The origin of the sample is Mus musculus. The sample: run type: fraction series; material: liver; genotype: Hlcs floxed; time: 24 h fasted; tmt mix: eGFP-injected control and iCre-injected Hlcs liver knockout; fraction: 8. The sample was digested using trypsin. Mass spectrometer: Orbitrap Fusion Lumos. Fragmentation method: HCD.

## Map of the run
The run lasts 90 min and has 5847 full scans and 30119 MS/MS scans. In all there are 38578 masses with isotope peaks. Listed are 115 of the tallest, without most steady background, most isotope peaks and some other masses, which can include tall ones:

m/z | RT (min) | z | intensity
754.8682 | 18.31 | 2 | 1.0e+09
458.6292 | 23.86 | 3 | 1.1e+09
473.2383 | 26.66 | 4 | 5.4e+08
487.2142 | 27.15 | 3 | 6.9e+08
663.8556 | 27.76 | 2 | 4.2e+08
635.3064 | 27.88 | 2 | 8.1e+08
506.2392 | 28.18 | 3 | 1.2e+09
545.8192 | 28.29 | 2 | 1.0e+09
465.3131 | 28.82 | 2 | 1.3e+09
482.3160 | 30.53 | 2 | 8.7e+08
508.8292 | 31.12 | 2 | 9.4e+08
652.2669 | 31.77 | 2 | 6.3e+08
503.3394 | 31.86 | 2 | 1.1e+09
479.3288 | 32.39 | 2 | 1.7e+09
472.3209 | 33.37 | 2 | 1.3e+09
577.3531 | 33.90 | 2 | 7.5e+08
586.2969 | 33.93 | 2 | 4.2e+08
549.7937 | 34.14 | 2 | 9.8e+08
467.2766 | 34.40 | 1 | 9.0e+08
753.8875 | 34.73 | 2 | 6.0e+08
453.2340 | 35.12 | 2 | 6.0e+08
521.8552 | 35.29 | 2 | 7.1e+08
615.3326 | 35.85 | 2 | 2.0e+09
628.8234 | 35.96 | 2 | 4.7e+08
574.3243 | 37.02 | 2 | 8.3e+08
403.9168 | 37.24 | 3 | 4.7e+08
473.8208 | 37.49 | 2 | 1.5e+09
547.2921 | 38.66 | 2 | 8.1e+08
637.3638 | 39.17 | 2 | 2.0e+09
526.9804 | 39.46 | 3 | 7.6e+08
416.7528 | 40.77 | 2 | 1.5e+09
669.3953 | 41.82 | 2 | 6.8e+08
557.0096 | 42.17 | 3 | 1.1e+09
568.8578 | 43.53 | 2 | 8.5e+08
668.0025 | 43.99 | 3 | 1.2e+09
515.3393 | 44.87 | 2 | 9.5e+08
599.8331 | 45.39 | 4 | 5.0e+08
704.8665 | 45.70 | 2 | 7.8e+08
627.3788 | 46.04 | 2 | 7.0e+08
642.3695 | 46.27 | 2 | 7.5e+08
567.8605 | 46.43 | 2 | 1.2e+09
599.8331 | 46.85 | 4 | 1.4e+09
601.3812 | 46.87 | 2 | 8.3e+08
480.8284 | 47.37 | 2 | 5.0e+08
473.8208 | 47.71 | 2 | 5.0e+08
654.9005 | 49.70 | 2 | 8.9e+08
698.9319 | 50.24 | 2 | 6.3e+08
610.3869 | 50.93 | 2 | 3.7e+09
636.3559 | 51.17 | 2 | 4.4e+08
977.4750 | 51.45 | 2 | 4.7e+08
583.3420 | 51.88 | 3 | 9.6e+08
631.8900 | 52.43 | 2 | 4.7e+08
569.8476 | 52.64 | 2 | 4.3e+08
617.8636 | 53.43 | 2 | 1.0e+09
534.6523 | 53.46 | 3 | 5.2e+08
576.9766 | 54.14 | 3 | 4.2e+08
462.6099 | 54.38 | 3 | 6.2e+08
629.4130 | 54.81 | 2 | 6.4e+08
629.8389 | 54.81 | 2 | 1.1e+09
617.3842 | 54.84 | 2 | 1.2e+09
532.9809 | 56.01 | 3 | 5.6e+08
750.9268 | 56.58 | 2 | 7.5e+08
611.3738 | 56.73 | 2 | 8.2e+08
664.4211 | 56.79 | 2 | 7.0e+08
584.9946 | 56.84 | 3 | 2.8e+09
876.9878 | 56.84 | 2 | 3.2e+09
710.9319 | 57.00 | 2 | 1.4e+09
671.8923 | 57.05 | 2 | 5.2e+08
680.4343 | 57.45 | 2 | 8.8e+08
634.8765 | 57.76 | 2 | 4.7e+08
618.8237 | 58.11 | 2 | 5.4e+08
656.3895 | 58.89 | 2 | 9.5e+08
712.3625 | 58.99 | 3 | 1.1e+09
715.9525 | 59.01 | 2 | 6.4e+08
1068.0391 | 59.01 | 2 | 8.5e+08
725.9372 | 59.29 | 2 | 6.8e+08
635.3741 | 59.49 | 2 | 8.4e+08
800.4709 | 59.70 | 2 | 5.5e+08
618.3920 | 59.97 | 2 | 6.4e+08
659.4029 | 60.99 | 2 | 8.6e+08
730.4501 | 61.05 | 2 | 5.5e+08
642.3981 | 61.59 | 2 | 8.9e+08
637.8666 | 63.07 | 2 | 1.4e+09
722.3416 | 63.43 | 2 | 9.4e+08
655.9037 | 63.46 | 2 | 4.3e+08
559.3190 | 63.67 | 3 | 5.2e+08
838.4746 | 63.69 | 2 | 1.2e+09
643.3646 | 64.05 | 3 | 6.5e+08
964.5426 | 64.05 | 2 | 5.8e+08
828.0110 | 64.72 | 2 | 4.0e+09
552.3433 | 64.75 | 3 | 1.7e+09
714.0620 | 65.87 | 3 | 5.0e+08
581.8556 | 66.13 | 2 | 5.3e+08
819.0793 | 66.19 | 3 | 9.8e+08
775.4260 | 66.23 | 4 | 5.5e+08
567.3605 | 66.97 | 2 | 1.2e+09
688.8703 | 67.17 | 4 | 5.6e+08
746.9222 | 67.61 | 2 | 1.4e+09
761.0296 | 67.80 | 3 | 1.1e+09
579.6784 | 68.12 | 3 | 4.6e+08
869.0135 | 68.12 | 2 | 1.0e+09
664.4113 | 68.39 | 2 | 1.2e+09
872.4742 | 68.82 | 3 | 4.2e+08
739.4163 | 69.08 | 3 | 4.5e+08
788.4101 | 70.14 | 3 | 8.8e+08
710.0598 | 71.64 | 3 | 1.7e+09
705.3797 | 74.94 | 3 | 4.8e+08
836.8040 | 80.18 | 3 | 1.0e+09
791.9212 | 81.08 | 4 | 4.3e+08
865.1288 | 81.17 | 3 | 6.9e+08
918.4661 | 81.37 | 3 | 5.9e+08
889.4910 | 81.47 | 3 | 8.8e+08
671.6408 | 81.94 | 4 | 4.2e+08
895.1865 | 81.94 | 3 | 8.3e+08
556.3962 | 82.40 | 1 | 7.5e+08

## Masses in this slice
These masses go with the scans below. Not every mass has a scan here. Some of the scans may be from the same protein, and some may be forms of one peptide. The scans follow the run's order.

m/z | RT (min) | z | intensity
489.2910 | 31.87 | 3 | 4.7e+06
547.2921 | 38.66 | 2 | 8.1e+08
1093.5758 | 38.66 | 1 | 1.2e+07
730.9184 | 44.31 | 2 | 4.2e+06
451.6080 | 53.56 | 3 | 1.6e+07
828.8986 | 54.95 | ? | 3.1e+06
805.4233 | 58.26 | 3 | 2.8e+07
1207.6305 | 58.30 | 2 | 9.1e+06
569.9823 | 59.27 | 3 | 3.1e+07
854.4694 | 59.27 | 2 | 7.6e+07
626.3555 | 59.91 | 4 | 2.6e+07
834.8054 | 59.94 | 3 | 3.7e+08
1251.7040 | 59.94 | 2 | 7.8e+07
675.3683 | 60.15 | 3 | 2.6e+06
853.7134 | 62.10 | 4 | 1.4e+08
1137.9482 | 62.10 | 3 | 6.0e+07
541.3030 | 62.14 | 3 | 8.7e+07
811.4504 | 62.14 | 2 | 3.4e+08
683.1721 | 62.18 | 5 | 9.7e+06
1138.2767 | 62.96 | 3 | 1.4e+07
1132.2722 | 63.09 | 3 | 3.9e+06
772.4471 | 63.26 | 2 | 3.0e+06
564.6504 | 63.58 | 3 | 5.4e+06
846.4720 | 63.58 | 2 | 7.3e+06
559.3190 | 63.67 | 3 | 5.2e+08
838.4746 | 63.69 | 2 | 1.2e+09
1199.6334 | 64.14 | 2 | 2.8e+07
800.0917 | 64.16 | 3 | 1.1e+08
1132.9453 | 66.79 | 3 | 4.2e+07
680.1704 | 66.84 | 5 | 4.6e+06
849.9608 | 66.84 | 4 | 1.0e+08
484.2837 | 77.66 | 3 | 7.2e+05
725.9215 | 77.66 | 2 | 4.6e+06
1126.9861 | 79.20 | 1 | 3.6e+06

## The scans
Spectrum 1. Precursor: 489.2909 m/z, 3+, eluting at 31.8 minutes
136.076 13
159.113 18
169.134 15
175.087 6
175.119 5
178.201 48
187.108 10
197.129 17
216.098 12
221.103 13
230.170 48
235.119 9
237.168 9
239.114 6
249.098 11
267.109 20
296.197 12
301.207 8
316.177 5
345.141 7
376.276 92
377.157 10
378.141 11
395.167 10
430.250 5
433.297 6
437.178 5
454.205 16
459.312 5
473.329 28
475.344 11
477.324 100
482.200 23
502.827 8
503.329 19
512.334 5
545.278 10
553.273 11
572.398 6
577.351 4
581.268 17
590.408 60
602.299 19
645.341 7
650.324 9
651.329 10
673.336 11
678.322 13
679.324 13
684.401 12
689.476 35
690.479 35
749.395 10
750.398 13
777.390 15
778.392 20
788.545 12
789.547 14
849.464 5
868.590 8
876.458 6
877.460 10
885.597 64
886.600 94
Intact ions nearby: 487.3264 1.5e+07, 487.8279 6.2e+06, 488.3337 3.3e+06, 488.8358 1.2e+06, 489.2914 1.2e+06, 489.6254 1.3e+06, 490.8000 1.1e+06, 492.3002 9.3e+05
Likeliest peptide: VSQEHPVVLTK[TMT6plex]
Estimated confidence: almost certain
Other possibilities: none
Peak assignments:
376.276  y(1)
477.324  y(2)
590.408  y(3)
689.476  y(4)
788.545  y(5)
885.597  y(6)
187.108  b(2)
581.268  b(5)
678.322  b(6)
777.390  b(7)
876.458  b(8)
459.312  y(2)-H2O
572.398  y(3)-H2O
502.827  y(7)-H2O²⁺
159.113  a(2)
553.273  a(5)
650.324  a(6)
749.395  a(7)
296.197  PVV internal
345.141  SQE internal
377.157  QEH-H2O internal
395.167  QEH internal
482.200  SQEH internal
230.170  whole tag

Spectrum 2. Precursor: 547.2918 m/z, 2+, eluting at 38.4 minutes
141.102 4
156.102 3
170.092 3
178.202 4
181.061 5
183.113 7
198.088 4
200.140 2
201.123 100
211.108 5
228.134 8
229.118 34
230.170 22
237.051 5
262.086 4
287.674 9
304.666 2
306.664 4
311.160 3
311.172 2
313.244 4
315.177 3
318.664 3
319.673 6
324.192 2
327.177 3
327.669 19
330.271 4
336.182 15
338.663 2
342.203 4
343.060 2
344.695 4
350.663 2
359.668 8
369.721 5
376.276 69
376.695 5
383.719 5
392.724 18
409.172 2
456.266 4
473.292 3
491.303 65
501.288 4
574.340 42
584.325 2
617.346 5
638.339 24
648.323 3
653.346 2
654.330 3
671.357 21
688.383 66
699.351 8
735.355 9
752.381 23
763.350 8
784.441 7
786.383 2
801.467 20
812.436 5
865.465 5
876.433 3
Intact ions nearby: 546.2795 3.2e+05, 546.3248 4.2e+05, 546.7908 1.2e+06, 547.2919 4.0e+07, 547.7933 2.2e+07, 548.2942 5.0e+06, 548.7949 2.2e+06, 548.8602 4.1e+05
Likeliest peptide: DILNM[Oxidation]DK[TMT6plex]
Estimated confidence: almost certain
Other possibilities: none
Peak assignments:
376.276  y(1)
491.303  y(2)
638.339  y(3)
752.381  y(4)
376.695  y(4)²⁺
865.465  y(5)
229.118  b(2)
342.203  b(3)
473.292  y(2)-H2O
574.340  y(3)-CH4SO
688.383  y(4)-CH4SO
735.355  y(4)-NH3
344.695  y(4)-CH4SO²⁺
801.467  y(5)-CH4SO
211.108  b(2)-H2O
324.192  b(3)-H2O
201.123  a(2)
200.140  LN-CO internal
228.134  LN internal
262.086  NM[Oxidation] internal
230.170  whole tag

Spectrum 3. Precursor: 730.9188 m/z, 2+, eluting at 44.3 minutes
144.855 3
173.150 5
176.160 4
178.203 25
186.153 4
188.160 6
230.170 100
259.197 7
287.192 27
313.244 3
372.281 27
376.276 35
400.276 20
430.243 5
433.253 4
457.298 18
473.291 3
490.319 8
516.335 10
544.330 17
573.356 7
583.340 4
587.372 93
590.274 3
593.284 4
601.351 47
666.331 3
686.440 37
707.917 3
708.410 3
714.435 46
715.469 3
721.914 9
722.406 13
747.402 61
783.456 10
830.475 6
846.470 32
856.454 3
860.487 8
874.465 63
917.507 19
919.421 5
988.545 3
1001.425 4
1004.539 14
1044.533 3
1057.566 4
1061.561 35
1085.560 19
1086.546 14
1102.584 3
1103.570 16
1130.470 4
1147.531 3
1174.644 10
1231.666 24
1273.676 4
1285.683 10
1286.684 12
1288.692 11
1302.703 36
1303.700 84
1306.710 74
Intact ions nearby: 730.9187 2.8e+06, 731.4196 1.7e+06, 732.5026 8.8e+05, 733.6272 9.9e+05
Likeliest peptide: [TMT6plex]-GLGSGIC[Carbamidomethyl]PNK[TMT6plex]
Estimated confidence: almost certain
Other possibilities: none
Peak assignments:
376.276  y(1)
490.319  y(2)
587.372  y(3)
747.402  y(4)
860.487  y(5)
917.507  y(6)
1004.539  y(7)
1061.561  y(8)
1174.644  y(9)
287.192  b(1)
400.276  b(2)
457.298  b(3)
544.330  b(4)
601.351  b(5)
714.435  b(6)
874.465  b(7)
1085.560  b(9)
473.291  y(2)-NH3
1044.533  y(8)-NH3
583.340  b(5)-H2O
856.454  b(7)-H2O
259.197  a(1)
372.281  a(2)
516.335  a(4)
573.356  a(5)
686.440  a(6)
846.470  a(7)
1057.566  a(9)
721.914  p-H2O²⁺
722.406  p-NH3²⁺
230.170  whole tag

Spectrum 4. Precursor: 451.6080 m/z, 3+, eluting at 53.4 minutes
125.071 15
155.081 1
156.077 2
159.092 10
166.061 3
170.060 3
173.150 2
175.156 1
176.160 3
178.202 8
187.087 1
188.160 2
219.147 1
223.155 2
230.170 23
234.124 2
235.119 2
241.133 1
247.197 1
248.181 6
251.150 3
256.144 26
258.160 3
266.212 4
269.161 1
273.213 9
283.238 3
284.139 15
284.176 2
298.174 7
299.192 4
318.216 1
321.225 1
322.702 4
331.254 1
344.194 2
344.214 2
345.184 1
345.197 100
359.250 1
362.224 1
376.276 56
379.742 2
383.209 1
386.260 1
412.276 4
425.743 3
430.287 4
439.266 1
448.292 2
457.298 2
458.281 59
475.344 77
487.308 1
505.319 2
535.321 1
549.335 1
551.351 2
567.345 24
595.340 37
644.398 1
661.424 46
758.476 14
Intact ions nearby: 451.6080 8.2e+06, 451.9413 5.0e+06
Likeliest peptide: [TMT6plex]-N[Deamidated]IHPWVK[TMT6plex]
Estimated confidence: almost certain
Other possibilities: none
Peak assignments:
376.276  y(1)
475.344  y(2)
661.424  y(3)
758.476  y(4)
379.742  y(4)²⁺
345.197  b(1)
458.281  b(2)
595.340  b(3)
298.174  b(3)²⁺
359.250  y(1)-NH3
644.398  y(3)-NH3
322.702  y(3)-NH3²⁺
430.287  a(2)
567.345  a(3)
223.155  IH-CO internal
235.119  HP internal
251.150  IH internal
256.144  PW-CO internal
284.139  PW internal
383.209  PWV internal
159.092  W immonium
230.170  whole tag

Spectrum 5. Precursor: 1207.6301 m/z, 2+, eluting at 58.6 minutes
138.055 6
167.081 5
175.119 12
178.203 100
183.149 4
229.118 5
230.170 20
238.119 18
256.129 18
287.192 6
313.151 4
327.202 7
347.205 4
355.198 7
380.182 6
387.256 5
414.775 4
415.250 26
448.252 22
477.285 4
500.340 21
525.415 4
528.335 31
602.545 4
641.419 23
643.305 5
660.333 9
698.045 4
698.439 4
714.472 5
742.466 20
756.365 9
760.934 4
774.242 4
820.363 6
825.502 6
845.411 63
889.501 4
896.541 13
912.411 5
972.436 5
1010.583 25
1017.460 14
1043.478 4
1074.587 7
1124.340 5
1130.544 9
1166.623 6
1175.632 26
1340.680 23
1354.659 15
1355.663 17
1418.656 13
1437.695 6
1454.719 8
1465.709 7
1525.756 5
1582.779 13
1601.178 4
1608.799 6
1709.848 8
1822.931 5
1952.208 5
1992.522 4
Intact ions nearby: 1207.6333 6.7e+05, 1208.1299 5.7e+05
Likeliest peptide: [TMT6plex]-GQILTM[Oxidation]ANPIIGN[Deamidated]GGAPDTTAR
Estimated confidence: almost certain
Other possibilities: none
Peak assignments:
175.119  y(1)
347.205  y(3)
448.252  y(4)
660.333  y(6)
845.411  y(9)
1017.460  y(11)
1130.544  y(12)
1340.680  y(14)
1454.719  y(15)
1525.756  y(16)
287.192  b(1)
415.250  b(2)
528.335  b(3)
641.419  b(4)
742.466  b(5)
889.501  b(6)
1074.587  b(8)
643.305  y(6)-NH3
1437.695  y(15)-NH3
1608.799  y(17)-CH4SO
1709.848  y(18)-CH4SO
1822.931  y(19)-CH4SO
825.502  b(6)-CH4SO
896.541  b(7)-CH4SO
1010.583  b(8)-CH4SO
387.256  a(2)
500.340  a(3)
714.472  a(5)
1175.632  p-CH4SO²⁺
230.170  whole tag

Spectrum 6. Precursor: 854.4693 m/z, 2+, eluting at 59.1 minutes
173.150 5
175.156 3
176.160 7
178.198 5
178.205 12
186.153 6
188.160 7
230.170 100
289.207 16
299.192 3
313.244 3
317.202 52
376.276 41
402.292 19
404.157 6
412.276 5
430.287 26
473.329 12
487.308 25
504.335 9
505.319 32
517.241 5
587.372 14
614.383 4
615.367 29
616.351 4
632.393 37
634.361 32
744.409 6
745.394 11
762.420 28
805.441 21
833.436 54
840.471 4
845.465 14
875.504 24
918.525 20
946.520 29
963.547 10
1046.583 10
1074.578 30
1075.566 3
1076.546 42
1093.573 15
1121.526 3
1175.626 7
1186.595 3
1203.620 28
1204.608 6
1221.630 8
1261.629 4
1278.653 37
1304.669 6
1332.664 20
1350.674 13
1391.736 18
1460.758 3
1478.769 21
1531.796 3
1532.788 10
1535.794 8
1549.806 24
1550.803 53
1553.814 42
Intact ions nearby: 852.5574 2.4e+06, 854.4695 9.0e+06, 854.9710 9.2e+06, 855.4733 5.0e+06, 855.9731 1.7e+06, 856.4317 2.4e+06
Likeliest peptide: [TMT6plex]-SLGQW[Dioxidation]LQEEK[TMT6plex]
Estimated confidence: highly likely
Other possibilities: none
Peak assignments:
376.276  y(1)
505.319  y(2)
634.361  y(3)
762.420  y(4)
875.504  y(5)
1093.573  y(6)
1221.630  y(7)
1278.653  y(8)
1391.736  y(9)
317.202  b(1)
430.287  b(2)
487.308  b(3)
615.367  b(4)
833.436  b(5)
946.520  b(6)
1074.578  b(7)
1203.620  b(8)
1332.664  b(9)
616.351  y(3)-H2O
744.409  y(4)-H2O
745.394  y(4)-NH3
1075.566  y(6)-H2O
1076.546  y(6)-NH3
1204.608  y(7)-NH3
1261.629  y(8)-NH3
412.276  b(2)-H2O
1186.595  b(8)-NH3
289.207  a(1)
402.292  a(2)
587.372  a(4)
805.441  a(5)
918.525  a(6)
1046.583  a(7)
1175.626  a(8)
1304.669  a(9)
845.465  p-H2O²⁺
404.157  GQW[Dioxidation] internal
517.241  LGQW[Dioxidation] internal
230.170  whole tag

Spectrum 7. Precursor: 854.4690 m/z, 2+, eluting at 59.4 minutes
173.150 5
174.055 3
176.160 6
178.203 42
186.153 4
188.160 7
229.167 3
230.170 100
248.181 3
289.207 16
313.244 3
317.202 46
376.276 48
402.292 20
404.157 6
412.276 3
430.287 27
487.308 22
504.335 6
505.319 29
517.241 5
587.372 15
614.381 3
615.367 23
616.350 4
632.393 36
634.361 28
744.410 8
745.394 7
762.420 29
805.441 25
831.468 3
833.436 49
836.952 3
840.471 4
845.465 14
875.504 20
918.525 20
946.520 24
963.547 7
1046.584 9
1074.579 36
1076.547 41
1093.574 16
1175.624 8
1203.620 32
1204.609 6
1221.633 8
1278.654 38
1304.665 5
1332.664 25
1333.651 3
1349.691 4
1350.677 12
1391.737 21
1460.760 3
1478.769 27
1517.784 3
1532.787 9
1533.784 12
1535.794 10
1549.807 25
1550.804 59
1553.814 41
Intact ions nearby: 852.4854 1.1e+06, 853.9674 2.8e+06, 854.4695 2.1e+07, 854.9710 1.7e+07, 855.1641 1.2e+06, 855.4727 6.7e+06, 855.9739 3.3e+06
The same precursor as scan 6 and at about the same time. Recurring here: scan 6's y(2), y(3), y(4), y(5), y(6), y(7), y(8) and y(9).
Likeliest peptide: [TMT6plex]-SLGQW[Dioxidation]LQEEK[TMT6plex]
Estimated confidence: highly likely
Other possibilities: none
Peak assignments:
376.276  y(1)
505.319  y(2)
634.361  y(3)
762.420  y(4)
875.504  y(5)
1093.574  y(6)
1221.633  y(7)
1278.654  y(8)
1391.737  y(9)
317.202  b(1)
430.287  b(2)
487.308  b(3)
615.367  b(4)
833.436  b(5)
946.520  b(6)
1074.579  b(7)
1203.620  b(8)
1332.664  b(9)
616.350  y(3)-H2O
744.410  y(4)-H2O
745.394  y(4)-NH3
1076.547  y(6)-NH3
1204.609  y(7)-NH3
412.276  b(2)-H2O
289.207  a(1)
402.292  a(2)
587.372  a(4)
805.441  a(5)
918.525  a(6)
1046.584  a(7)
1175.624  a(8)
1304.665  a(9)
845.465  p-H2O²⁺
404.157  GQW[Dioxidation] internal
517.241  LGQW[Dioxidation] internal
230.170  whole tag

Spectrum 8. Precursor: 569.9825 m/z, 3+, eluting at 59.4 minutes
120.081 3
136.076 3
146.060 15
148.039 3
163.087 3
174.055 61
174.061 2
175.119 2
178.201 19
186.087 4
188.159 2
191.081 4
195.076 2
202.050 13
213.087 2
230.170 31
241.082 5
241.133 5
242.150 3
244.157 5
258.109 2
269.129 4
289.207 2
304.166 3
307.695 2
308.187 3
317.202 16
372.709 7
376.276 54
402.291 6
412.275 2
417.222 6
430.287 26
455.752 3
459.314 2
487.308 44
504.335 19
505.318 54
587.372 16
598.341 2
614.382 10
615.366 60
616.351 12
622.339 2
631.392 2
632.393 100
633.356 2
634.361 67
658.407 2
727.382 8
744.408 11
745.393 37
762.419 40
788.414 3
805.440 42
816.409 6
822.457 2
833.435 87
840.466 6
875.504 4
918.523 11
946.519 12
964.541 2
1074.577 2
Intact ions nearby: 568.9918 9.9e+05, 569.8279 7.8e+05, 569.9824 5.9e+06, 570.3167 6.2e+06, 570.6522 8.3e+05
Same neutral mass as scan 6, at another charge and at about the same time. Shared peaks include scan 6's b(5), b(6), b(7), y(1), y(2), y(3), y(4) and y(5).
Likeliest peptide: [TMT6plex]-SLGQW[Dioxidation]LQEEK[TMT6plex]
Estimated confidence: highly likely
Other possibilities: none
Peak assignments:
376.276  y(1)
505.318  y(2)
634.361  y(3)
762.419  y(4)
875.504  y(5)
317.202  b(1)
430.287  b(2)
487.308  b(3)
615.366  b(4)
833.435  b(5)
946.519  b(6)
1074.577  b(7)
244.157  y(2)-H2O²⁺
616.351  y(3)-H2O
744.408  y(4)-H2O
745.393  y(4)-NH3
372.709  y(4)-H2O²⁺
412.275  b(2)-H2O
598.341  b(4)-NH3
816.409  b(5)-NH3
289.207  a(1)
402.291  a(2)
459.314  a(3)
587.372  a(4)
805.440  a(5)
918.523  a(6)
186.087  GQ internal
242.150  LQ internal
258.109  QE internal
230.170  whole tag

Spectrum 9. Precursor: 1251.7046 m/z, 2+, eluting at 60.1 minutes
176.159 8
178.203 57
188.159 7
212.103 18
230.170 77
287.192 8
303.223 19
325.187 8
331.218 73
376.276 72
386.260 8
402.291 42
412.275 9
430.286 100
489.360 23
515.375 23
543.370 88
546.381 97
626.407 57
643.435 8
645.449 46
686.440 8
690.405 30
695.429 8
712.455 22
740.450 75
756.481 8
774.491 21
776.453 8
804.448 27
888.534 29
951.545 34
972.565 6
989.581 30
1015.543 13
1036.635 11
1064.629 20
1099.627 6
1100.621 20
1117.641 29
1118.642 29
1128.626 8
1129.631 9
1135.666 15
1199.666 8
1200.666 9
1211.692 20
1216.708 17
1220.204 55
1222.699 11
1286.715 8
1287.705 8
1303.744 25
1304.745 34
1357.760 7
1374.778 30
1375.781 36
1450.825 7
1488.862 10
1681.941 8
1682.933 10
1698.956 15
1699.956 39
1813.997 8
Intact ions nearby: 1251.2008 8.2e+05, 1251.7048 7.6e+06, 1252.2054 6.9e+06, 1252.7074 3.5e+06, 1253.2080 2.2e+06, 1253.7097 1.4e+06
Likeliest peptide: [TMT6plex]-TVLM[Oxidation]NPNIASVQTNEVGLK[TMT6plex]
Estimated confidence: almost certain
Other possibilities: none
Peak assignments:
376.276  y(1)
489.360  y(2)
546.381  y(3)
645.449  y(4)
774.491  y(5)
888.534  y(6)
989.581  y(7)
1117.641  y(8)
1216.708  y(9)
1303.744  y(10)
1374.778  y(11)
1698.956  y(14)
331.218  b(1)
430.286  b(2)
543.370  b(3)
690.405  b(4)
804.448  b(5)
1015.543  b(7)
1128.626  b(8)
1199.666  b(9)
756.481  y(5)-H2O
1099.627  y(8)-H2O
1100.621  y(8)-NH3
1357.760  y(11)-NH3
1681.941  y(14)-NH3
412.275  b(2)-H2O
626.407  b(4)-CH4SO
740.450  b(5)-CH4SO
951.545  b(7)-CH4SO
1064.629  b(8)-CH4SO
1135.666  b(9)-CH4SO
1222.699  b(10)-CH4SO
303.223  a(1)
402.291  a(2)
515.375  a(3)
776.453  a(5)
212.103  NP internal
325.187  PNI internal
230.170  whole tag
1118.642  y(8) 13C
1129.631  b(8) 13C
1200.666  b(9) 13C
1304.745  y(10) 13C
1375.781  y(11) 13C
1682.933  y(14)-NH3 13C

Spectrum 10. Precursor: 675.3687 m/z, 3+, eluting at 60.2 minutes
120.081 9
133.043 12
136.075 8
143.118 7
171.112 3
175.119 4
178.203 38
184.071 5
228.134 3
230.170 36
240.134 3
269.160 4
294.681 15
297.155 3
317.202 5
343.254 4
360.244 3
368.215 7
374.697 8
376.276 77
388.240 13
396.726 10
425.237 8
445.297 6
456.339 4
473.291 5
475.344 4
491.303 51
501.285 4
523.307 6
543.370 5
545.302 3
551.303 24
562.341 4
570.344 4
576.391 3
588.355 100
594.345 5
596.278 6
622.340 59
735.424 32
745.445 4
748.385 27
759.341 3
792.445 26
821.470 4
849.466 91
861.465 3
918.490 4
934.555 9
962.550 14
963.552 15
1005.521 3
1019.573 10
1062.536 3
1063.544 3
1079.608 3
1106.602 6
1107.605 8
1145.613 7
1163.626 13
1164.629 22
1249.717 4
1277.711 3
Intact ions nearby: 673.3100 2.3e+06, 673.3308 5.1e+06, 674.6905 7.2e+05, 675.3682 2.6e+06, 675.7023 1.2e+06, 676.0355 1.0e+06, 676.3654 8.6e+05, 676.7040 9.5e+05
Likeliest peptide: [TMT6plex]-SAYALGGLGSGIC[Carbamidomethyl]PN[Deamidated]K[TMT6plex]
Estimated confidence: almost certain
Other possibilities: none
Peak assignments:
376.276  y(1)
491.303  y(2)
588.355  y(3)
294.681  y(3)²⁺
748.385  y(4)
374.697  y(4)²⁺
861.465  y(5)
918.490  y(6)
1005.521  y(7)
1062.536  y(8)
317.202  b(1)
388.240  b(2)
551.303  b(3)
622.340  b(4)
735.424  b(5)
792.445  b(6)
849.466  b(7)
962.550  b(8)
1019.573  b(9)
1106.602  b(10)
1163.626  b(11)
473.291  y(2)-H2O
570.344  y(3)-H2O
1145.613  b(11)-H2O
360.244  a(2)
523.307  a(3)
594.345  a(4)
821.470  a(7)
934.555  a(8)
143.118  LG-CO internal
171.112  LG internal
228.134  LGG internal
133.043  C(cam) immonium
136.075  Y immonium
230.170  whole tag
963.552  b(8) 13C
1063.544  y(8) 13C
1107.605  b(10) 13C

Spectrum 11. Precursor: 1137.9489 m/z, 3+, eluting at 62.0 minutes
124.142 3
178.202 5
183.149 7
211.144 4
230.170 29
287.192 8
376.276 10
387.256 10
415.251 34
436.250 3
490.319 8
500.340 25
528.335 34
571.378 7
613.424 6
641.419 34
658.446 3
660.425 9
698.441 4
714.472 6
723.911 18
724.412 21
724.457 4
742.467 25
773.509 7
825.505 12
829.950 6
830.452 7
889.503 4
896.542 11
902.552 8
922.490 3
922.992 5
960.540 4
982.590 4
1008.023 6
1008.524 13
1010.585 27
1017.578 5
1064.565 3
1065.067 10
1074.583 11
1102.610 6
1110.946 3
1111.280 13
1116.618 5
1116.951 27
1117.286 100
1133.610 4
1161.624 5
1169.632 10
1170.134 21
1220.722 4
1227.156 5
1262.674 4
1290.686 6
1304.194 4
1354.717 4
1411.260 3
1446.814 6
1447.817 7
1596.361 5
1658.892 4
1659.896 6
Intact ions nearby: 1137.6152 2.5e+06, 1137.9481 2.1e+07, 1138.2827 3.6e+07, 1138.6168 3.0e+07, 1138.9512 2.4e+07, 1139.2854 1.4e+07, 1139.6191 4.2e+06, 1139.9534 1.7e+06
Compared with scan 5, this peptide measures about 997.58 Da heavier. Recurring here: scan 5's b(1), b(2), b(3), b(4), b(5), b(6) and b(8).
Likeliest peptide: [TMT6plex]-GQILTM[Oxidation]ANPIIGNGGAPDTTARDELGLNK[TMT6plex]
Estimated confidence: almost certain
Other possibilities: none
Peak assignments:
376.276  y(1)
490.319  y(2)
660.425  y(4)
773.509  y(5)
387.256  y(5)²⁺
902.552  y(6)
1017.578  y(7)
1446.814  y(11)
723.911  y(11)²⁺
1658.892  y(13)
829.950  y(13)²⁺
922.490  y(16)²⁺
1008.023  y(18)²⁺
1064.565  y(19)²⁺
1169.632  y(21)²⁺
287.192  b(1)
415.251  b(2)
528.335  b(3)
641.419  b(4)
742.467  b(5)
889.503  b(6)
960.540  b(7)
1074.583  b(8)
724.457  b(5)-H2O
825.505  b(6)-CH4SO
896.542  b(7)-CH4SO
1010.585  b(8)-CH4SO
1220.722  b(10)-CH4SO
500.340  a(3)
613.424  a(4)
714.472  a(5)
1116.618  p-CH4SO³⁺
183.149  PI-CO internal
211.144  PI internal
230.170  whole tag
724.412  y(11)²⁺ 13C
830.452  y(13)²⁺ 13C
922.992  y(16)²⁺ 13C
1008.524  y(18)²⁺ 13C
1170.134  y(21)²⁺ 13C
1447.817  y(11) 13C
1659.896  y(13) 13C

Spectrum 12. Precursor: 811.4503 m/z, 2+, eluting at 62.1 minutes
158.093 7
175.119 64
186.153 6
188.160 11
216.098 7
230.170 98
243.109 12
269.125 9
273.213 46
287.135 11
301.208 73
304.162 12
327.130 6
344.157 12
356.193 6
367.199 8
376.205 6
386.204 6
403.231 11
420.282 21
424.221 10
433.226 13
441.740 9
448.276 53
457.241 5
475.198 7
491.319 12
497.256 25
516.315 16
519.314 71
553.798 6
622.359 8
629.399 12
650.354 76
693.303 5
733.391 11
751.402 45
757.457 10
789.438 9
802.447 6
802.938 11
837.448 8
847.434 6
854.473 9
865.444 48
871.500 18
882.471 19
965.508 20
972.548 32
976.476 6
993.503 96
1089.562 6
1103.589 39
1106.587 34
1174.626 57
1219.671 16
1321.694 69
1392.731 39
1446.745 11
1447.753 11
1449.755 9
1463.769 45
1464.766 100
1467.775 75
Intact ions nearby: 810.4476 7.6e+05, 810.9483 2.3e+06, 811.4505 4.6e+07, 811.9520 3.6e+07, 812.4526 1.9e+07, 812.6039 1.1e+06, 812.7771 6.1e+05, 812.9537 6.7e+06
Likeliest peptide: [TMT6plex]-AFAMTNQILVER
Estimated confidence: almost certain
Other possibilities: none
Peak assignments:
175.119  y(1)
304.162  y(2)
403.231  y(3)
516.315  y(4)
629.399  y(5)
757.457  y(6)
871.500  y(7)
972.548  y(8)
1103.589  y(9)
1174.626  y(10)
1321.694  y(11)
301.208  b(1)
448.276  b(2)
519.314  b(3)
650.354  b(4)
751.402  b(5)
865.444  b(6)
993.503  b(7)
1106.587  b(8)
1219.671  b(9)
158.093  y(1)-NH3
287.135  y(2)-NH3
386.204  y(3)-NH3
854.473  y(7)-NH3
733.391  b(5)-H2O
847.434  b(6)-H2O
976.476  b(7)-NH3
1089.562  b(8)-NH3
273.213  a(1)
420.282  a(2)
491.319  a(3)
622.359  a(4)
837.448  a(6)
965.508  a(7)
802.447  p-H2O²⁺
802.938  p-NH3²⁺
216.098  TN internal
243.109  NQ internal
344.157  TNQ internal
356.193  NQI internal
457.241  TNQI internal
475.198  MTNQ internal
230.170  whole tag

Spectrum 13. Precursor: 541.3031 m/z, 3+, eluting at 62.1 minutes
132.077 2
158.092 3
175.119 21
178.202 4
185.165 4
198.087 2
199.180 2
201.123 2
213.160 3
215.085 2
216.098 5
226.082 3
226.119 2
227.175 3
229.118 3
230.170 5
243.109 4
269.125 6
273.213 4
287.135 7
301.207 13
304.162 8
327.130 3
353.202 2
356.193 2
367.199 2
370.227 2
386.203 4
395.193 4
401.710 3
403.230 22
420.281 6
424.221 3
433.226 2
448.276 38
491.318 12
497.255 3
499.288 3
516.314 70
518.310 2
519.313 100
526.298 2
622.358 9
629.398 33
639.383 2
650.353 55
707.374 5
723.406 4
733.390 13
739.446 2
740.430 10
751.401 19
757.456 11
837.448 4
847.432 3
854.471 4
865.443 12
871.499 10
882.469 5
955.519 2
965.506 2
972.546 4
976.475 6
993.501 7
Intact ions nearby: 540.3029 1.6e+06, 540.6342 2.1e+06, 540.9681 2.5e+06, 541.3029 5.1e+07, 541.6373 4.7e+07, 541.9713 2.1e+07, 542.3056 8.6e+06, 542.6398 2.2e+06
Same neutral mass as scan 12, at another charge and at about the same time. The peaks in common include that scan's y(1), y(2), y(3), y(4), y(5), y(6), y(7) and y(8).
Likeliest peptide: [TMT6plex]-AFAMTNQILVER
Estimated confidence: almost certain
Other possibilities: none
Peak assignments:
175.119  y(1)
304.162  y(2)
403.230  y(3)
516.314  y(4)
629.398  y(5)
757.456  y(6)
871.499  y(7)
972.546  y(8)
301.207  b(1)
448.276  b(2)
519.313  b(3)
650.353  b(4)
751.401  b(5)
865.443  b(6)
993.501  b(7)
158.092  y(1)-NH3
287.135  y(2)-NH3
386.203  y(3)-NH3
499.288  y(4)-NH3
739.446  y(6)-H2O
740.430  y(6)-NH3
370.227  y(6)-H2O²⁺
854.471  y(7)-NH3
955.519  y(8)-NH3
733.390  b(5)-H2O
847.432  b(6)-H2O
976.475  b(7)-NH3
273.213  a(1)
420.281  a(2)
491.318  a(3)
622.358  a(4)
723.406  a(5)
837.448  a(6)
965.506  a(7)
185.165  LV-CO internal
198.087  TN-H2O internal
199.180  IL-CO internal
201.123  VE-CO internal
213.160  LV internal
216.098  TN internal
227.175  IL internal
229.118  VE internal
243.109  NQ internal
356.193  NQI internal
230.170  whole tag

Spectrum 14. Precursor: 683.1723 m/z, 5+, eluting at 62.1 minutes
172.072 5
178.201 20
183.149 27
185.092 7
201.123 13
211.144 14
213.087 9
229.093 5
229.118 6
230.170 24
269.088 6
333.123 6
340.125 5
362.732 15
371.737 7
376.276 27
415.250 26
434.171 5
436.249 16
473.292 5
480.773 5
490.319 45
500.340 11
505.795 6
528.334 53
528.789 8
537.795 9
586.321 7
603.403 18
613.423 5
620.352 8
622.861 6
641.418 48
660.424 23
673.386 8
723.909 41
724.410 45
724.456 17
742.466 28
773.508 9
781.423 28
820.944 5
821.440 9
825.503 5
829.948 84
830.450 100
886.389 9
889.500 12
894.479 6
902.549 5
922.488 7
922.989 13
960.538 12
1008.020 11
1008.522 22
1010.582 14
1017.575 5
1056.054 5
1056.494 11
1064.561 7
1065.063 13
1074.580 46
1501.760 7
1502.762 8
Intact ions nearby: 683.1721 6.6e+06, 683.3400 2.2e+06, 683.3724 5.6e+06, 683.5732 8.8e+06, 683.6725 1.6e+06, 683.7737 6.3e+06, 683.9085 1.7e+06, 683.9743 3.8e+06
Same neutral mass as scan 11, at another charge and at about the same time. The peaks in common include scan 11's y(5), y(6), y(7), y(11)²⁺, y(13)²⁺, y(16)²⁺, y(18)²⁺ and y(19)²⁺.
Likeliest peptide: [TMT6plex]-GQILTM[Oxidation]ANPIIGNGGAPDTTARDELGLNK[TMT6plex]
Estimated confidence: almost certain
Other possibilities: none
Peak assignments:
376.276  y(1)
490.319  y(2)
603.403  y(3)
660.424  y(4)
773.508  y(5)
902.549  y(6)
1017.575  y(7)
622.861  y(9)²⁺
673.386  y(10)²⁺
723.909  y(11)²⁺
781.423  y(12)²⁺
829.948  y(13)²⁺
922.488  y(16)²⁺
1008.020  y(18)²⁺
1064.561  y(19)²⁺
415.250  b(2)
528.334  b(3)
641.418  b(4)
742.466  b(5)
889.500  b(6)
960.538  b(7)
1074.580  b(8)
473.292  y(2)-NH3
820.944  y(13)-H2O²⁺
821.440  y(13)-NH3²⁺
1056.054  y(19)-NH3²⁺
724.456  b(5)-H2O
825.503  b(6)-CH4SO
1010.582  b(8)-CH4SO
500.340  a(3)
613.423  a(4)
172.072  GN internal
183.149  PI-CO internal
185.092  PD-CO internal
211.144  PI internal
213.087  PD internal
229.093  GNG internal
333.123  M[Oxidation]AN internal
434.171  TM[Oxidation]AN internal
230.170  whole tag
724.410  y(11)²⁺ 13C
830.450  y(13)²⁺ 13C
922.989  y(16)²⁺ 13C
1008.522  y(18)²⁺ 13C
1065.063  y(19)²⁺ 13C

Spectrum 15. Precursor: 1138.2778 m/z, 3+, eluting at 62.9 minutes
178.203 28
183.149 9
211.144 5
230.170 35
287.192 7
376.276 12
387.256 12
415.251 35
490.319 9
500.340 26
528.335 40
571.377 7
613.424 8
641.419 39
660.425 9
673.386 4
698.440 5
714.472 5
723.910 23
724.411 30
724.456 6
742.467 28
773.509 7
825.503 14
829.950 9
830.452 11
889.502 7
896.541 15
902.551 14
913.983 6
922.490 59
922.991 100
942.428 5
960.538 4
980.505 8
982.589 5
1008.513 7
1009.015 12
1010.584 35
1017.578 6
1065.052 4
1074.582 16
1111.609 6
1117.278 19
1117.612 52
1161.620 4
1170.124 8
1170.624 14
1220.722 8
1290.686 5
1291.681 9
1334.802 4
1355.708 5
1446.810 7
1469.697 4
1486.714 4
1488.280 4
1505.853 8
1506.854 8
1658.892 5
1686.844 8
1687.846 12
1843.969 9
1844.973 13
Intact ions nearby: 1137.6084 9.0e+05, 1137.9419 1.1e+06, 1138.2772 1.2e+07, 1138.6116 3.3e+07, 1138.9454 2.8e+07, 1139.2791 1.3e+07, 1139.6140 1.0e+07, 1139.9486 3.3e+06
Relative to scan 14, this peptide measures about 0.99 Da heavier. Shared peaks include scan 14's y(4), y(5), y(6), y(7), y(10)²⁺, y(11)²⁺, y(13)²⁺ and y(16)²⁺. Moved by the same mass, divided by the ion's charge: scan 14's y(18)²⁺ to 1008.513, y(19)²⁺ to 1065.052.
Likeliest peptide: [TMT6plex]-GQILTM[Oxidation]ANPIIGN[Deamidated]GGAPDTTARDELGLNK[TMT6plex]
Estimated confidence: almost certain
Other possibilities: none
Peak assignments:
376.276  y(1)
490.319  y(2)
660.425  y(4)
773.509  y(5)
387.256  y(5)²⁺
902.551  y(6)
1017.578  y(7)
673.386  y(10)²⁺
1446.810  y(11)
723.910  y(11)²⁺
1658.892  y(13)
829.950  y(13)²⁺
1843.969  y(16)
922.490  y(16)²⁺
1008.513  y(18)²⁺
1065.052  y(19)²⁺
1170.124  y(21)²⁺
287.192  b(1)
415.251  b(2)
528.335  b(3)
641.419  b(4)
742.467  b(5)
889.502  b(6)
960.538  b(7)
1074.582  b(8)
913.983  y(16)-NH3²⁺
1161.620  y(21)-NH3²⁺
724.456  b(5)-H2O
825.503  b(6)-CH4SO
896.541  b(7)-CH4SO
1010.584  b(8)-CH4SO
1220.722  b(10)-CH4SO
1505.853  b(13)-CH4SO
500.340  a(3)
613.424  a(4)
714.472  a(5)
183.149  PI-CO internal
211.144  PI internal
230.170  whole tag
724.411  y(11)²⁺ 13C
830.452  y(13)²⁺ 13C
922.991  y(16)²⁺ 13C
1009.015  y(18)²⁺ 13C
1170.624  y(21)²⁺ 13C
1506.854  b(13)-CH4SO 13C
1844.973  y(16) 13C

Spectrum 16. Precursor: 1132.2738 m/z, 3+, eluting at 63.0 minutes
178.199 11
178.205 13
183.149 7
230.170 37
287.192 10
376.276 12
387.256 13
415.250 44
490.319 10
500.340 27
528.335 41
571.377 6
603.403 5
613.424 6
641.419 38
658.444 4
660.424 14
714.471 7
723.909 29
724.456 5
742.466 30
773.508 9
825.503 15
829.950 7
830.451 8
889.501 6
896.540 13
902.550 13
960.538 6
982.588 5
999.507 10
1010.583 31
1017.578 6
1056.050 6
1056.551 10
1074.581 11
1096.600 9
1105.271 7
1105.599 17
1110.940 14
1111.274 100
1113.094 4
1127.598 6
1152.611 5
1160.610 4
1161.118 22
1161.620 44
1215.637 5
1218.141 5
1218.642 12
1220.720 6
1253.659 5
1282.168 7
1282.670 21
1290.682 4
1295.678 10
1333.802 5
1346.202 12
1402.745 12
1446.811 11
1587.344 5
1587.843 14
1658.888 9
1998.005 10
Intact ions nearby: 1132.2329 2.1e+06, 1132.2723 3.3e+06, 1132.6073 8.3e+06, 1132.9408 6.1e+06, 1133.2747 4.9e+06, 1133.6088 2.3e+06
Compared with scan 11, this peptide measures about 17.03 Da lighter. Recurring here: that scan's y(5), y(5)²⁺, y(6), y(7), y(11), y(11)²⁺, y(13) and y(13)²⁺. Moved by the same mass, divided by the ion's charge: scan 11's y(18)²⁺ to 999.507, y(19)²⁺ to 1056.050, y(21)²⁺ to 1161.118.
Likeliest peptide: [TMT6plex]-GQILTM[Oxidation]ANPIIGN[Ammonia-loss]GGAPDTTARDELGLNK[TMT6plex]
Estimated confidence: more likely than not
Other possibilities: none
Peak assignments:
376.276  y(1)
490.319  y(2)
603.403  y(3)
660.424  y(4)
773.508  y(5)
387.256  y(5)²⁺
902.550  y(6)
1017.578  y(7)
1446.811  y(11)
723.909  y(11)²⁺
1658.888  y(13)
829.950  y(13)²⁺
1998.005  y(18)
999.507  y(18)²⁺
1056.050  y(19)²⁺
1161.118  y(21)²⁺
1218.141  y(22)²⁺
1253.659  y(23)²⁺
287.192  b(1)
415.250  b(2)
528.335  b(3)
641.419  b(4)
742.466  b(5)
889.501  b(6)
960.538  b(7)
1074.581  b(8)
1152.611  y(21)-NH3²⁺
724.456  b(5)-H2O
825.503  b(6)-CH4SO
896.540  b(7)-CH4SO
1010.583  b(8)-CH4SO
1220.720  b(10)-CH4SO
1333.802  b(11)-CH4SO
500.340  a(3)
613.424  a(4)
714.471  a(5)
1110.940  p-CH4SO³⁺
230.170  whole tag
830.451  y(13)²⁺ 13C
1056.551  y(19)²⁺ 13C
1161.620  y(21)²⁺ 13C
1218.642  y(22)²⁺ 13C

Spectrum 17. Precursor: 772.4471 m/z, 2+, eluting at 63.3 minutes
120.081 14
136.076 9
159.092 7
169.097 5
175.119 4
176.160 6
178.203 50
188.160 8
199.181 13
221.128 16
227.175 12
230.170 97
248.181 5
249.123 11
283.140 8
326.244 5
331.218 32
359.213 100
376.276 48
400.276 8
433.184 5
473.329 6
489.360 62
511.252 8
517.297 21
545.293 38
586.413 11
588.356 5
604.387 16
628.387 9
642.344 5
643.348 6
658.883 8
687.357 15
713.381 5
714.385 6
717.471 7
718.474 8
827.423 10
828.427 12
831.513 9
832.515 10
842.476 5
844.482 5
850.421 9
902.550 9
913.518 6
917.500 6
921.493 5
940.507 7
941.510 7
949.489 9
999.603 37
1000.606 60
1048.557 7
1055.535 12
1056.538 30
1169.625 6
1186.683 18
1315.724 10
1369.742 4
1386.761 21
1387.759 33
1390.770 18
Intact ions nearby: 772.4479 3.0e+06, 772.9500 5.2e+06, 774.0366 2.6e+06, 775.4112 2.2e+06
Likeliest peptide: [TMT6plex]-EWPANLDLK[TMT6plex]
Estimated confidence: almost certain
Other possibilities: none
Peak assignments:
376.276  y(1)
489.360  y(2)
604.387  y(3)
717.471  y(4)
831.513  y(5)
902.550  y(6)
999.603  y(7)
359.213  b(1)
545.293  b(2)
642.344  b(3)
713.381  b(4)
827.423  b(5)
940.507  b(6)
1055.535  b(7)
331.218  a(1)
517.297  a(2)
283.140  PAN internal
511.252  PANLD internal
159.092  W immonium
230.170  whole tag
941.510  b(6) 13C

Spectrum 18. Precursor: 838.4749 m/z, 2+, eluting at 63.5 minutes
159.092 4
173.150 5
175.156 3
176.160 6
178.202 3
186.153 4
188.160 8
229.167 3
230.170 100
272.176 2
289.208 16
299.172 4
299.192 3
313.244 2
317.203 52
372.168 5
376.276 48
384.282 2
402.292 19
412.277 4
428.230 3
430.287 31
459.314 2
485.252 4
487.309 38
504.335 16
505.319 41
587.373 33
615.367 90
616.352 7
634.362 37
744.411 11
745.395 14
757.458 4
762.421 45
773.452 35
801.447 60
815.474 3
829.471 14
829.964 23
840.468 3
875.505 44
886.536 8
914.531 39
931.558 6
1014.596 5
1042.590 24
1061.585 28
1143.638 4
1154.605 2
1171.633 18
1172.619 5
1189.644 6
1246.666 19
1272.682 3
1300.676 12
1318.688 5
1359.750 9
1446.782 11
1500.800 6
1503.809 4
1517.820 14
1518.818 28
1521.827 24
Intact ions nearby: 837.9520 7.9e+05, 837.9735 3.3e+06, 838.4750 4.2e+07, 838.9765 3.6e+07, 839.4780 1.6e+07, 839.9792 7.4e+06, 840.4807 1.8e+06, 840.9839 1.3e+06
Relative to scan 7, this peptide measures about 31.99 Da lighter. Shared peaks include that scan's b(2), b(3), b(4), y(1), y(2), y(3), y(4) and y(5). Shifted by that mass: that scan's b(5) to 801.447, b(6) to 914.531, b(7) to 1042.590, b(8) to 1171.633, b(9) to 1300.676.
Likeliest peptide: [TMT6plex]-SLGQWLQEEK[TMT6plex]
Estimated confidence: almost certain
Other possibilities: none
Peak assignments:
376.276  y(1)
505.319  y(2)
634.362  y(3)
762.421  y(4)
875.505  y(5)
1061.585  y(6)
1189.644  y(7)
1246.666  y(8)
1359.750  y(9)
317.203  b(1)
430.287  b(2)
487.309  b(3)
615.367  b(4)
801.447  b(5)
914.531  b(6)
1042.590  b(7)
1171.633  b(8)
1300.676  b(9)
616.352  y(3)-H2O
744.411  y(4)-H2O
745.395  y(4)-NH3
1172.619  y(7)-NH3
412.277  b(2)-H2O
1154.605  b(8)-NH3
289.208  a(1)
402.292  a(2)
459.314  a(3)
587.373  a(4)
773.452  a(5)
886.536  a(6)
1014.596  a(7)
1143.638  a(8)
1272.682  a(9)
829.471  p-H2O²⁺
829.964  p-NH3²⁺
299.172  LGQ internal
372.168  GQW internal
428.230  QWL internal
485.252  LGQW internal
159.092  W immonium
230.170  whole tag

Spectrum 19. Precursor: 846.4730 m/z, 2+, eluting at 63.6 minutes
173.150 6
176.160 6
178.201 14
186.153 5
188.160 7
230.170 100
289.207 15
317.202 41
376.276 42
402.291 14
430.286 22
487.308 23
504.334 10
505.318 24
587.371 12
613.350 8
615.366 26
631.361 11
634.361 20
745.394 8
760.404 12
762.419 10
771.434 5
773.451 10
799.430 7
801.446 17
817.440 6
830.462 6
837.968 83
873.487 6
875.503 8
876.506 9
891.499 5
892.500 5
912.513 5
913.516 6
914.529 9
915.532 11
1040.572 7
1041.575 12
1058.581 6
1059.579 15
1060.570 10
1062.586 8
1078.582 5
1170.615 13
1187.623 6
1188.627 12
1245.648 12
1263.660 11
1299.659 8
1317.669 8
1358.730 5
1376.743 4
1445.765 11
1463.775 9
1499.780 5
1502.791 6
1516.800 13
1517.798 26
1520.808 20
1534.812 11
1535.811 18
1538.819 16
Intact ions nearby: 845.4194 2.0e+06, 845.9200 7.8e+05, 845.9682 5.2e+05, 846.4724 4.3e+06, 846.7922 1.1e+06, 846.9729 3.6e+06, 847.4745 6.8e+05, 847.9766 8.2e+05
Relative to scan 18, this peptide measures about 16.00 Da heavier. Shared peaks include that scan's b(2), b(3), b(4), y(1), y(2), y(3), y(4) and y(5). Shifted by that mass: scan 18's b(5) to 817.440, b(7) to 1058.581, b(8) to 1187.623.
Likeliest peptide: [TMT6plex]-SLGQW[Oxidation]LQEEK[TMT6plex]
Estimated confidence: more likely than not
Other possibilities: none
Peak assignments:
376.276  y(1)
505.318  y(2)
634.361  y(3)
762.419  y(4)
875.503  y(5)
317.202  b(1)
430.286  b(2)
487.308  b(3)
615.366  b(4)
817.440  b(5)
1058.581  b(7)
1187.623  b(8)
745.394  y(4)-NH3
799.430  b(5)-H2O
912.513  b(6)-H2O
1040.572  b(7)-H2O
289.207  a(1)
402.291  a(2)
587.371  a(4)
230.170  whole tag

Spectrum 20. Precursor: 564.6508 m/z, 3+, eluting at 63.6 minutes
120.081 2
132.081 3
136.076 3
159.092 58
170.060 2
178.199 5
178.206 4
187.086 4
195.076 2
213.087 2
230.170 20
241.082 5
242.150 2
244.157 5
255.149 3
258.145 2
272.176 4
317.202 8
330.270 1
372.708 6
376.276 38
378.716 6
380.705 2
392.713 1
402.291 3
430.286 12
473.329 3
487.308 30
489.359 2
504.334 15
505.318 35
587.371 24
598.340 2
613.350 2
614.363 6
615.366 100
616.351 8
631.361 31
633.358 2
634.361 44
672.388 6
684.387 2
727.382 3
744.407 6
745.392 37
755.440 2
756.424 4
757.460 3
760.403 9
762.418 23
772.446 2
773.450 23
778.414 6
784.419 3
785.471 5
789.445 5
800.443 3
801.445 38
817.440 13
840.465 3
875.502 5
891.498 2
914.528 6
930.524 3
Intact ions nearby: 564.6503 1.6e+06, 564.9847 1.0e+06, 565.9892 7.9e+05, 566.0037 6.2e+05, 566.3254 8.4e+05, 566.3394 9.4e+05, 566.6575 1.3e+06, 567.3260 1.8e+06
Relative to scan 18, the neutral mass is about 16.00 Da heavier. Shared peaks include scan 18's b(2), b(3), b(4), y(1), y(2), y(3), y(4) and y(5). Shifted by that mass: scan 18's b(5) to 817.440, b(6) to 930.524.
Likeliest peptide: [TMT6plex]-SLGQW[Oxidation]LQEEK[TMT6plex]
Estimated confidence: more likely than not
Other possibilities: none
Peak assignments:
376.276  y(1)
505.318  y(2)
634.361  y(3)
762.418  y(4)
875.502  y(5)
317.202  b(1)
430.286  b(2)
487.308  b(3)
615.366  b(4)
817.440  b(5)
930.524  b(6)
244.157  y(2)-H2O²⁺
616.351  y(3)-H2O
744.407  y(4)-H2O
745.392  y(4)-NH3
372.708  y(4)-H2O²⁺
598.340  b(4)-NH3
402.291  a(2)
587.371  a(4)
789.445  a(5)
242.150  LQ internal
159.092  W immonium
230.170  whole tag

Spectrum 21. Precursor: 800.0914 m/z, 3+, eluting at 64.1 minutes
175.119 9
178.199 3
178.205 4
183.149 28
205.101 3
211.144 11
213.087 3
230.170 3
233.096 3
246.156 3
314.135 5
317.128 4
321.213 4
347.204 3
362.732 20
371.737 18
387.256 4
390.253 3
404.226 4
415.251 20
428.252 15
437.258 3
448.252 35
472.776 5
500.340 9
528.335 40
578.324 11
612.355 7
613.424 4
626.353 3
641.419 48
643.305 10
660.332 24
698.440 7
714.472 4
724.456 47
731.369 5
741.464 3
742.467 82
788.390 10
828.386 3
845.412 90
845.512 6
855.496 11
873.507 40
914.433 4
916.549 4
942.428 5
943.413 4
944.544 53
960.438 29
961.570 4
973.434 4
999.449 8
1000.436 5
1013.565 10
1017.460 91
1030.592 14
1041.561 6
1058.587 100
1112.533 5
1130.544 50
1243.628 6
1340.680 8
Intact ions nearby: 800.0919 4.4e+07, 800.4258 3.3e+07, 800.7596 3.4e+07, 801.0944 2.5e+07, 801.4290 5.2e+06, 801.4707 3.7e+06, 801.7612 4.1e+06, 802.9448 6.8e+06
Relative to scan 5, this peptide measures about 15.99 Da lighter. Shared peaks include that scan's y(1), y(3), y(4), y(6), y(9), y(11), y(12) and y(14). Moved by the same mass: that scan's b(6) to 873.507, b(8) to 1058.587.
Likeliest peptide: [TMT6plex]-GQILTMANPIIGN[Deamidated]GGAPDTTAR
Estimated confidence: almost certain
Other possibilities: none
Peak assignments:
175.119  y(1)
246.156  y(2)
347.204  y(3)
448.252  y(4)
660.332  y(6)
731.369  y(7)
788.390  y(8)
845.412  y(9)
960.438  y(10)
1017.460  y(11)
1130.544  y(12)
1243.628  y(13)
1340.680  y(14)
415.251  b(2)
528.335  b(3)
641.419  b(4)
742.467  b(5)
873.507  b(6)
944.544  b(7)
1058.587  b(8)
643.305  y(6)-NH3
828.386  y(9)-NH3
942.428  y(10)-H2O
943.413  y(10)-NH3
999.449  y(11)-H2O
1000.436  y(11)-NH3
1112.533  y(12)-H2O
724.456  b(5)-H2O
855.496  b(6)-H2O
1041.561  b(8)-NH3
387.256  a(2)
500.340  a(3)
613.424  a(4)
714.472  a(5)
845.512  a(6)
916.549  a(7)
1030.592  a(8)
183.149  PI-CO internal
205.101  TM-CO internal
211.144  PI internal
213.087  PD internal
233.096  TM internal
314.135  PDT internal
317.128  MAN internal
230.170  whole tag

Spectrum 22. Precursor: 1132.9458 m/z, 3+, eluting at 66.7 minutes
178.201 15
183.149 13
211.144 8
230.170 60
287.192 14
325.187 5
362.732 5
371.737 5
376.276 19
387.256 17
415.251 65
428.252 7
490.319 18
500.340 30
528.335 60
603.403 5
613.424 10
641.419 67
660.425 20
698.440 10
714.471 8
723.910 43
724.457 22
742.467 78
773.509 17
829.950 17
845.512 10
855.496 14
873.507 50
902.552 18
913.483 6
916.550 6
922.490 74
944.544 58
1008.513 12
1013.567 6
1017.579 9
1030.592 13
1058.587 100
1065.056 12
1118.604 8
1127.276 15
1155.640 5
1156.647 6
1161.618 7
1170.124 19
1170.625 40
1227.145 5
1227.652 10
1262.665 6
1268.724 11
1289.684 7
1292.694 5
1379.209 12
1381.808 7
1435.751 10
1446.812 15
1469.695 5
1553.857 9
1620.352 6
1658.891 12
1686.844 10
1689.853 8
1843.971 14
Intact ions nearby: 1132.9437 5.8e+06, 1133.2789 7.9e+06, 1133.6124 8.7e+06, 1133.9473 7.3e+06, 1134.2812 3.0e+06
Relative to scan 15, the neutral mass is about 16.00 Da lighter. The peaks in common include that scan's y(11)²⁺, y(13), y(13)²⁺, y(16), y(16)²⁺, y(18)²⁺, y(19)²⁺ and y(21)²⁺. Moved by the same mass: that scan's b(6) to 873.507, b(7) to 944.544, b(8) to 1058.587.
Likeliest peptide: [TMT6plex]-GQILTMANPIIGN[Deamidated]GGAPDTTARDELGLNK[TMT6plex]
Estimated confidence: almost certain
Other possibilities: none
Peak assignments:
376.276  y(1)
490.319  y(2)
603.403  y(3)
660.425  y(4)
773.509  y(5)
387.256  y(5)²⁺
902.552  y(6)
1017.579  y(7)
1446.812  y(11)
723.910  y(11)²⁺
1658.891  y(13)
829.950  y(13)²⁺
1843.971  y(16)
922.490  y(16)²⁺
1008.513  y(18)²⁺
1065.056  y(19)²⁺
1170.124  y(21)²⁺
1227.145  y(22)²⁺
1262.665  y(23)²⁺
287.192  b(1)
415.251  b(2)
528.335  b(3)
641.419  b(4)
742.467  b(5)
873.507  b(6)
944.544  b(7)
1058.587  b(8)
1155.640  b(9)
1268.724  b(10)
1381.808  b(11)
1553.857  b(13)
1156.647  y(8)-NH3
913.483  y(16)-H2O²⁺
1161.618  y(21)-NH3²⁺
724.457  b(5)-H2O
855.496  b(6)-H2O
500.340  a(3)
613.424  a(4)
714.471  a(5)
845.512  a(6)
916.550  a(7)
1030.592  a(8)
1127.276  p-NH3³⁺
183.149  PI-CO internal
211.144  PI internal
325.187  NPI internal
230.170  whole tag
1170.625  y(21)²⁺ 13C
1227.652  y(22)²⁺ 13C

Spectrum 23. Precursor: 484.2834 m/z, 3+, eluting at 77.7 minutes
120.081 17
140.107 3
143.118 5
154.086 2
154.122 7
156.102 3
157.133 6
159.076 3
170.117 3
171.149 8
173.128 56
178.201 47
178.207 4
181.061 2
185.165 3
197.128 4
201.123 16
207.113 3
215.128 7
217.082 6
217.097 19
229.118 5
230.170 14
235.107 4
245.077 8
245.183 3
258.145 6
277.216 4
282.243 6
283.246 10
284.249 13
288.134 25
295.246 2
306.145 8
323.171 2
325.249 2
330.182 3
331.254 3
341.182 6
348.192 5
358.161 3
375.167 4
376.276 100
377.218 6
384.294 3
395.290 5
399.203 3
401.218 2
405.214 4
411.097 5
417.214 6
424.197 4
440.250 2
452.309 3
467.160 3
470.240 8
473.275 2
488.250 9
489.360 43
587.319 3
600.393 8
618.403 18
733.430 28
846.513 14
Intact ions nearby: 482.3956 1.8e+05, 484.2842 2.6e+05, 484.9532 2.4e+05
Likeliest peptide: SIFSAVLDELK[TMT6plex]
Estimated confidence: almost certain
Other possibilities: none
Peak assignments:
376.276  y(1)
489.360  y(2)
245.183  y(2)²⁺
618.403  y(3)
733.430  y(4)
846.513  y(5)
201.123  b(2)
348.192  b(3)
600.393  y(3)-H2O
330.182  b(3)-H2O
417.214  b(4)-H2O
488.250  b(5)-H2O
587.319  b(6)-H2O
173.128  a(2)
159.076  SA internal
207.113  FS-CO internal
217.082  DE-CO internal
217.097  FS-H2O internal
229.118  LD internal
235.107  FS internal
245.077  DE internal
258.145  SAV internal
288.134  FSA-H2O internal
306.145  FSA internal
358.161  LDE internal
405.214  FSAV internal
120.081  F immonium
230.170  whole tag

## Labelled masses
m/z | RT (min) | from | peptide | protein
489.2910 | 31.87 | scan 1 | VSQEHPVVLTK[TMT6plex] | Cps1
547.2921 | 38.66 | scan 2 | DILNM[Oxidation]DK[TMT6plex] | Cps1
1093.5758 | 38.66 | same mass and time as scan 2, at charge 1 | DILNM[Oxidation]DK[TMT6plex] | Cps1
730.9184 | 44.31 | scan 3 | [TMT6plex]-GLGSGIC[Carbamidomethyl]PNK[TMT6plex] | Cps1
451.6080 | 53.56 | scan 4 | [TMT6plex]-N[Deamidated]IHPWVK[TMT6plex] | Cps1
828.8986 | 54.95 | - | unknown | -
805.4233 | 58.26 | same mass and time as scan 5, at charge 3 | [TMT6plex]-GQILTM[Oxidation]ANPIIGN[Deamidated]GGAPDTTAR | Cps1
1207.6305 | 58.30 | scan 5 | [TMT6plex]-GQILTM[Oxidation]ANPIIGN[Deamidated]GGAPDTTAR | Cps1
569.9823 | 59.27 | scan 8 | [TMT6plex]-SLGQW[Dioxidation]LQEEK[TMT6plex] | Cps1
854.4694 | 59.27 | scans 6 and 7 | [TMT6plex]-SLGQW[Dioxidation]LQEEK[TMT6plex] | Cps1
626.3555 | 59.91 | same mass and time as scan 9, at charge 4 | [TMT6plex]-TVLM[Oxidation]NPNIASVQTNEVGLK[TMT6plex] | Cps1
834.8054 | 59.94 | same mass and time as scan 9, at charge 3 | [TMT6plex]-TVLM[Oxidation]NPNIASVQTNEVGLK[TMT6plex] | Cps1
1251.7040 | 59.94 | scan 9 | [TMT6plex]-TVLM[Oxidation]NPNIASVQTNEVGLK[TMT6plex] | Cps1
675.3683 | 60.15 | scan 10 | [TMT6plex]-SAYALGGLGSGIC[Carbamidomethyl]PN[Deamidated]K[TMT6plex] | Cps1
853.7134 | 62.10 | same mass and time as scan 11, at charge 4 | [TMT6plex]-GQILTM[Oxidation]ANPIIGNGGAPDTTARDELGLNK[TMT6plex] | Cps1
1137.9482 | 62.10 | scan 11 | [TMT6plex]-GQILTM[Oxidation]ANPIIGNGGAPDTTARDELGLNK[TMT6plex] | Cps1
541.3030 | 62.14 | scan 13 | [TMT6plex]-AFAMTNQILVER | Cps1
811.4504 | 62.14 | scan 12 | [TMT6plex]-AFAMTNQILVER | Cps1
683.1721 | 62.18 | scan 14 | [TMT6plex]-GQILTM[Oxidation]ANPIIGNGGAPDTTARDELGLNK[TMT6plex] | Cps1
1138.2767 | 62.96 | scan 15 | [TMT6plex]-GQILTM[Oxidation]ANPIIGN[Deamidated]GGAPDTTARDELGLNK[TMT6plex] | Cps1
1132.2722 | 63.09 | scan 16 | [TMT6plex]-GQILTM[Oxidation]ANPIIGN[Ammonia-loss]GGAPDTTARDELGLNK[TMT6plex] (uncertain) | Cps1, if the peptide is right
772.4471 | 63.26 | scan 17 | [TMT6plex]-EWPANLDLK[TMT6plex] | Cps1
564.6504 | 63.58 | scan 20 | [TMT6plex]-SLGQW[Oxidation]LQEEK[TMT6plex] (uncertain) | Cps1, if the peptide is right
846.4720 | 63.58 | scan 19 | [TMT6plex]-SLGQW[Oxidation]LQEEK[TMT6plex] (uncertain) | Cps1, if the peptide is right
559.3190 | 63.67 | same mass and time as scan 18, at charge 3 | [TMT6plex]-SLGQWLQEEK[TMT6plex] | Cps1
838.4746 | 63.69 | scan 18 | [TMT6plex]-SLGQWLQEEK[TMT6plex] | Cps1
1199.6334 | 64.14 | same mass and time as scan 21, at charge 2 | [TMT6plex]-GQILTMANPIIGN[Deamidated]GGAPDTTAR | Cps1
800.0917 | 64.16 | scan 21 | [TMT6plex]-GQILTMANPIIGN[Deamidated]GGAPDTTAR | Cps1
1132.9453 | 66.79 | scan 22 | [TMT6plex]-GQILTMANPIIGN[Deamidated]GGAPDTTARDELGLNK[TMT6plex] | Cps1
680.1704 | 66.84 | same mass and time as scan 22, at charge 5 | [TMT6plex]-GQILTMANPIIGN[Deamidated]GGAPDTTARDELGLNK[TMT6plex] | Cps1
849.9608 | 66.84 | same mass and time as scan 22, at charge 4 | [TMT6plex]-GQILTMANPIIGN[Deamidated]GGAPDTTARDELGLNK[TMT6plex] | Cps1
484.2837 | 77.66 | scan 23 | SIFSAVLDELK[TMT6plex] | Cps1
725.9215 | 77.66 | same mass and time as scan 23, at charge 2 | SIFSAVLDELK[TMT6plex] | Cps1
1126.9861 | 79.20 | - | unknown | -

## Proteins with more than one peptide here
- Scans 1, 2, 3, 4, 5, 6, 7, 8, 9, 10, 11, 12, 13, 14, 15, 17, 18, 21, 22 and 23: 12 peptides of Carbamoyl-phosphate synthase [ammonia], mitochondrial (Cps1, Q8C196). These scans cover residues 91-119, 148-157, 459-477, 588-603, 613-624, 832-840, 883-889, 936-942, 1090-1100 and 1158-1168 of its 1500 residues. Scans 16, 19 and 20 may belong here too.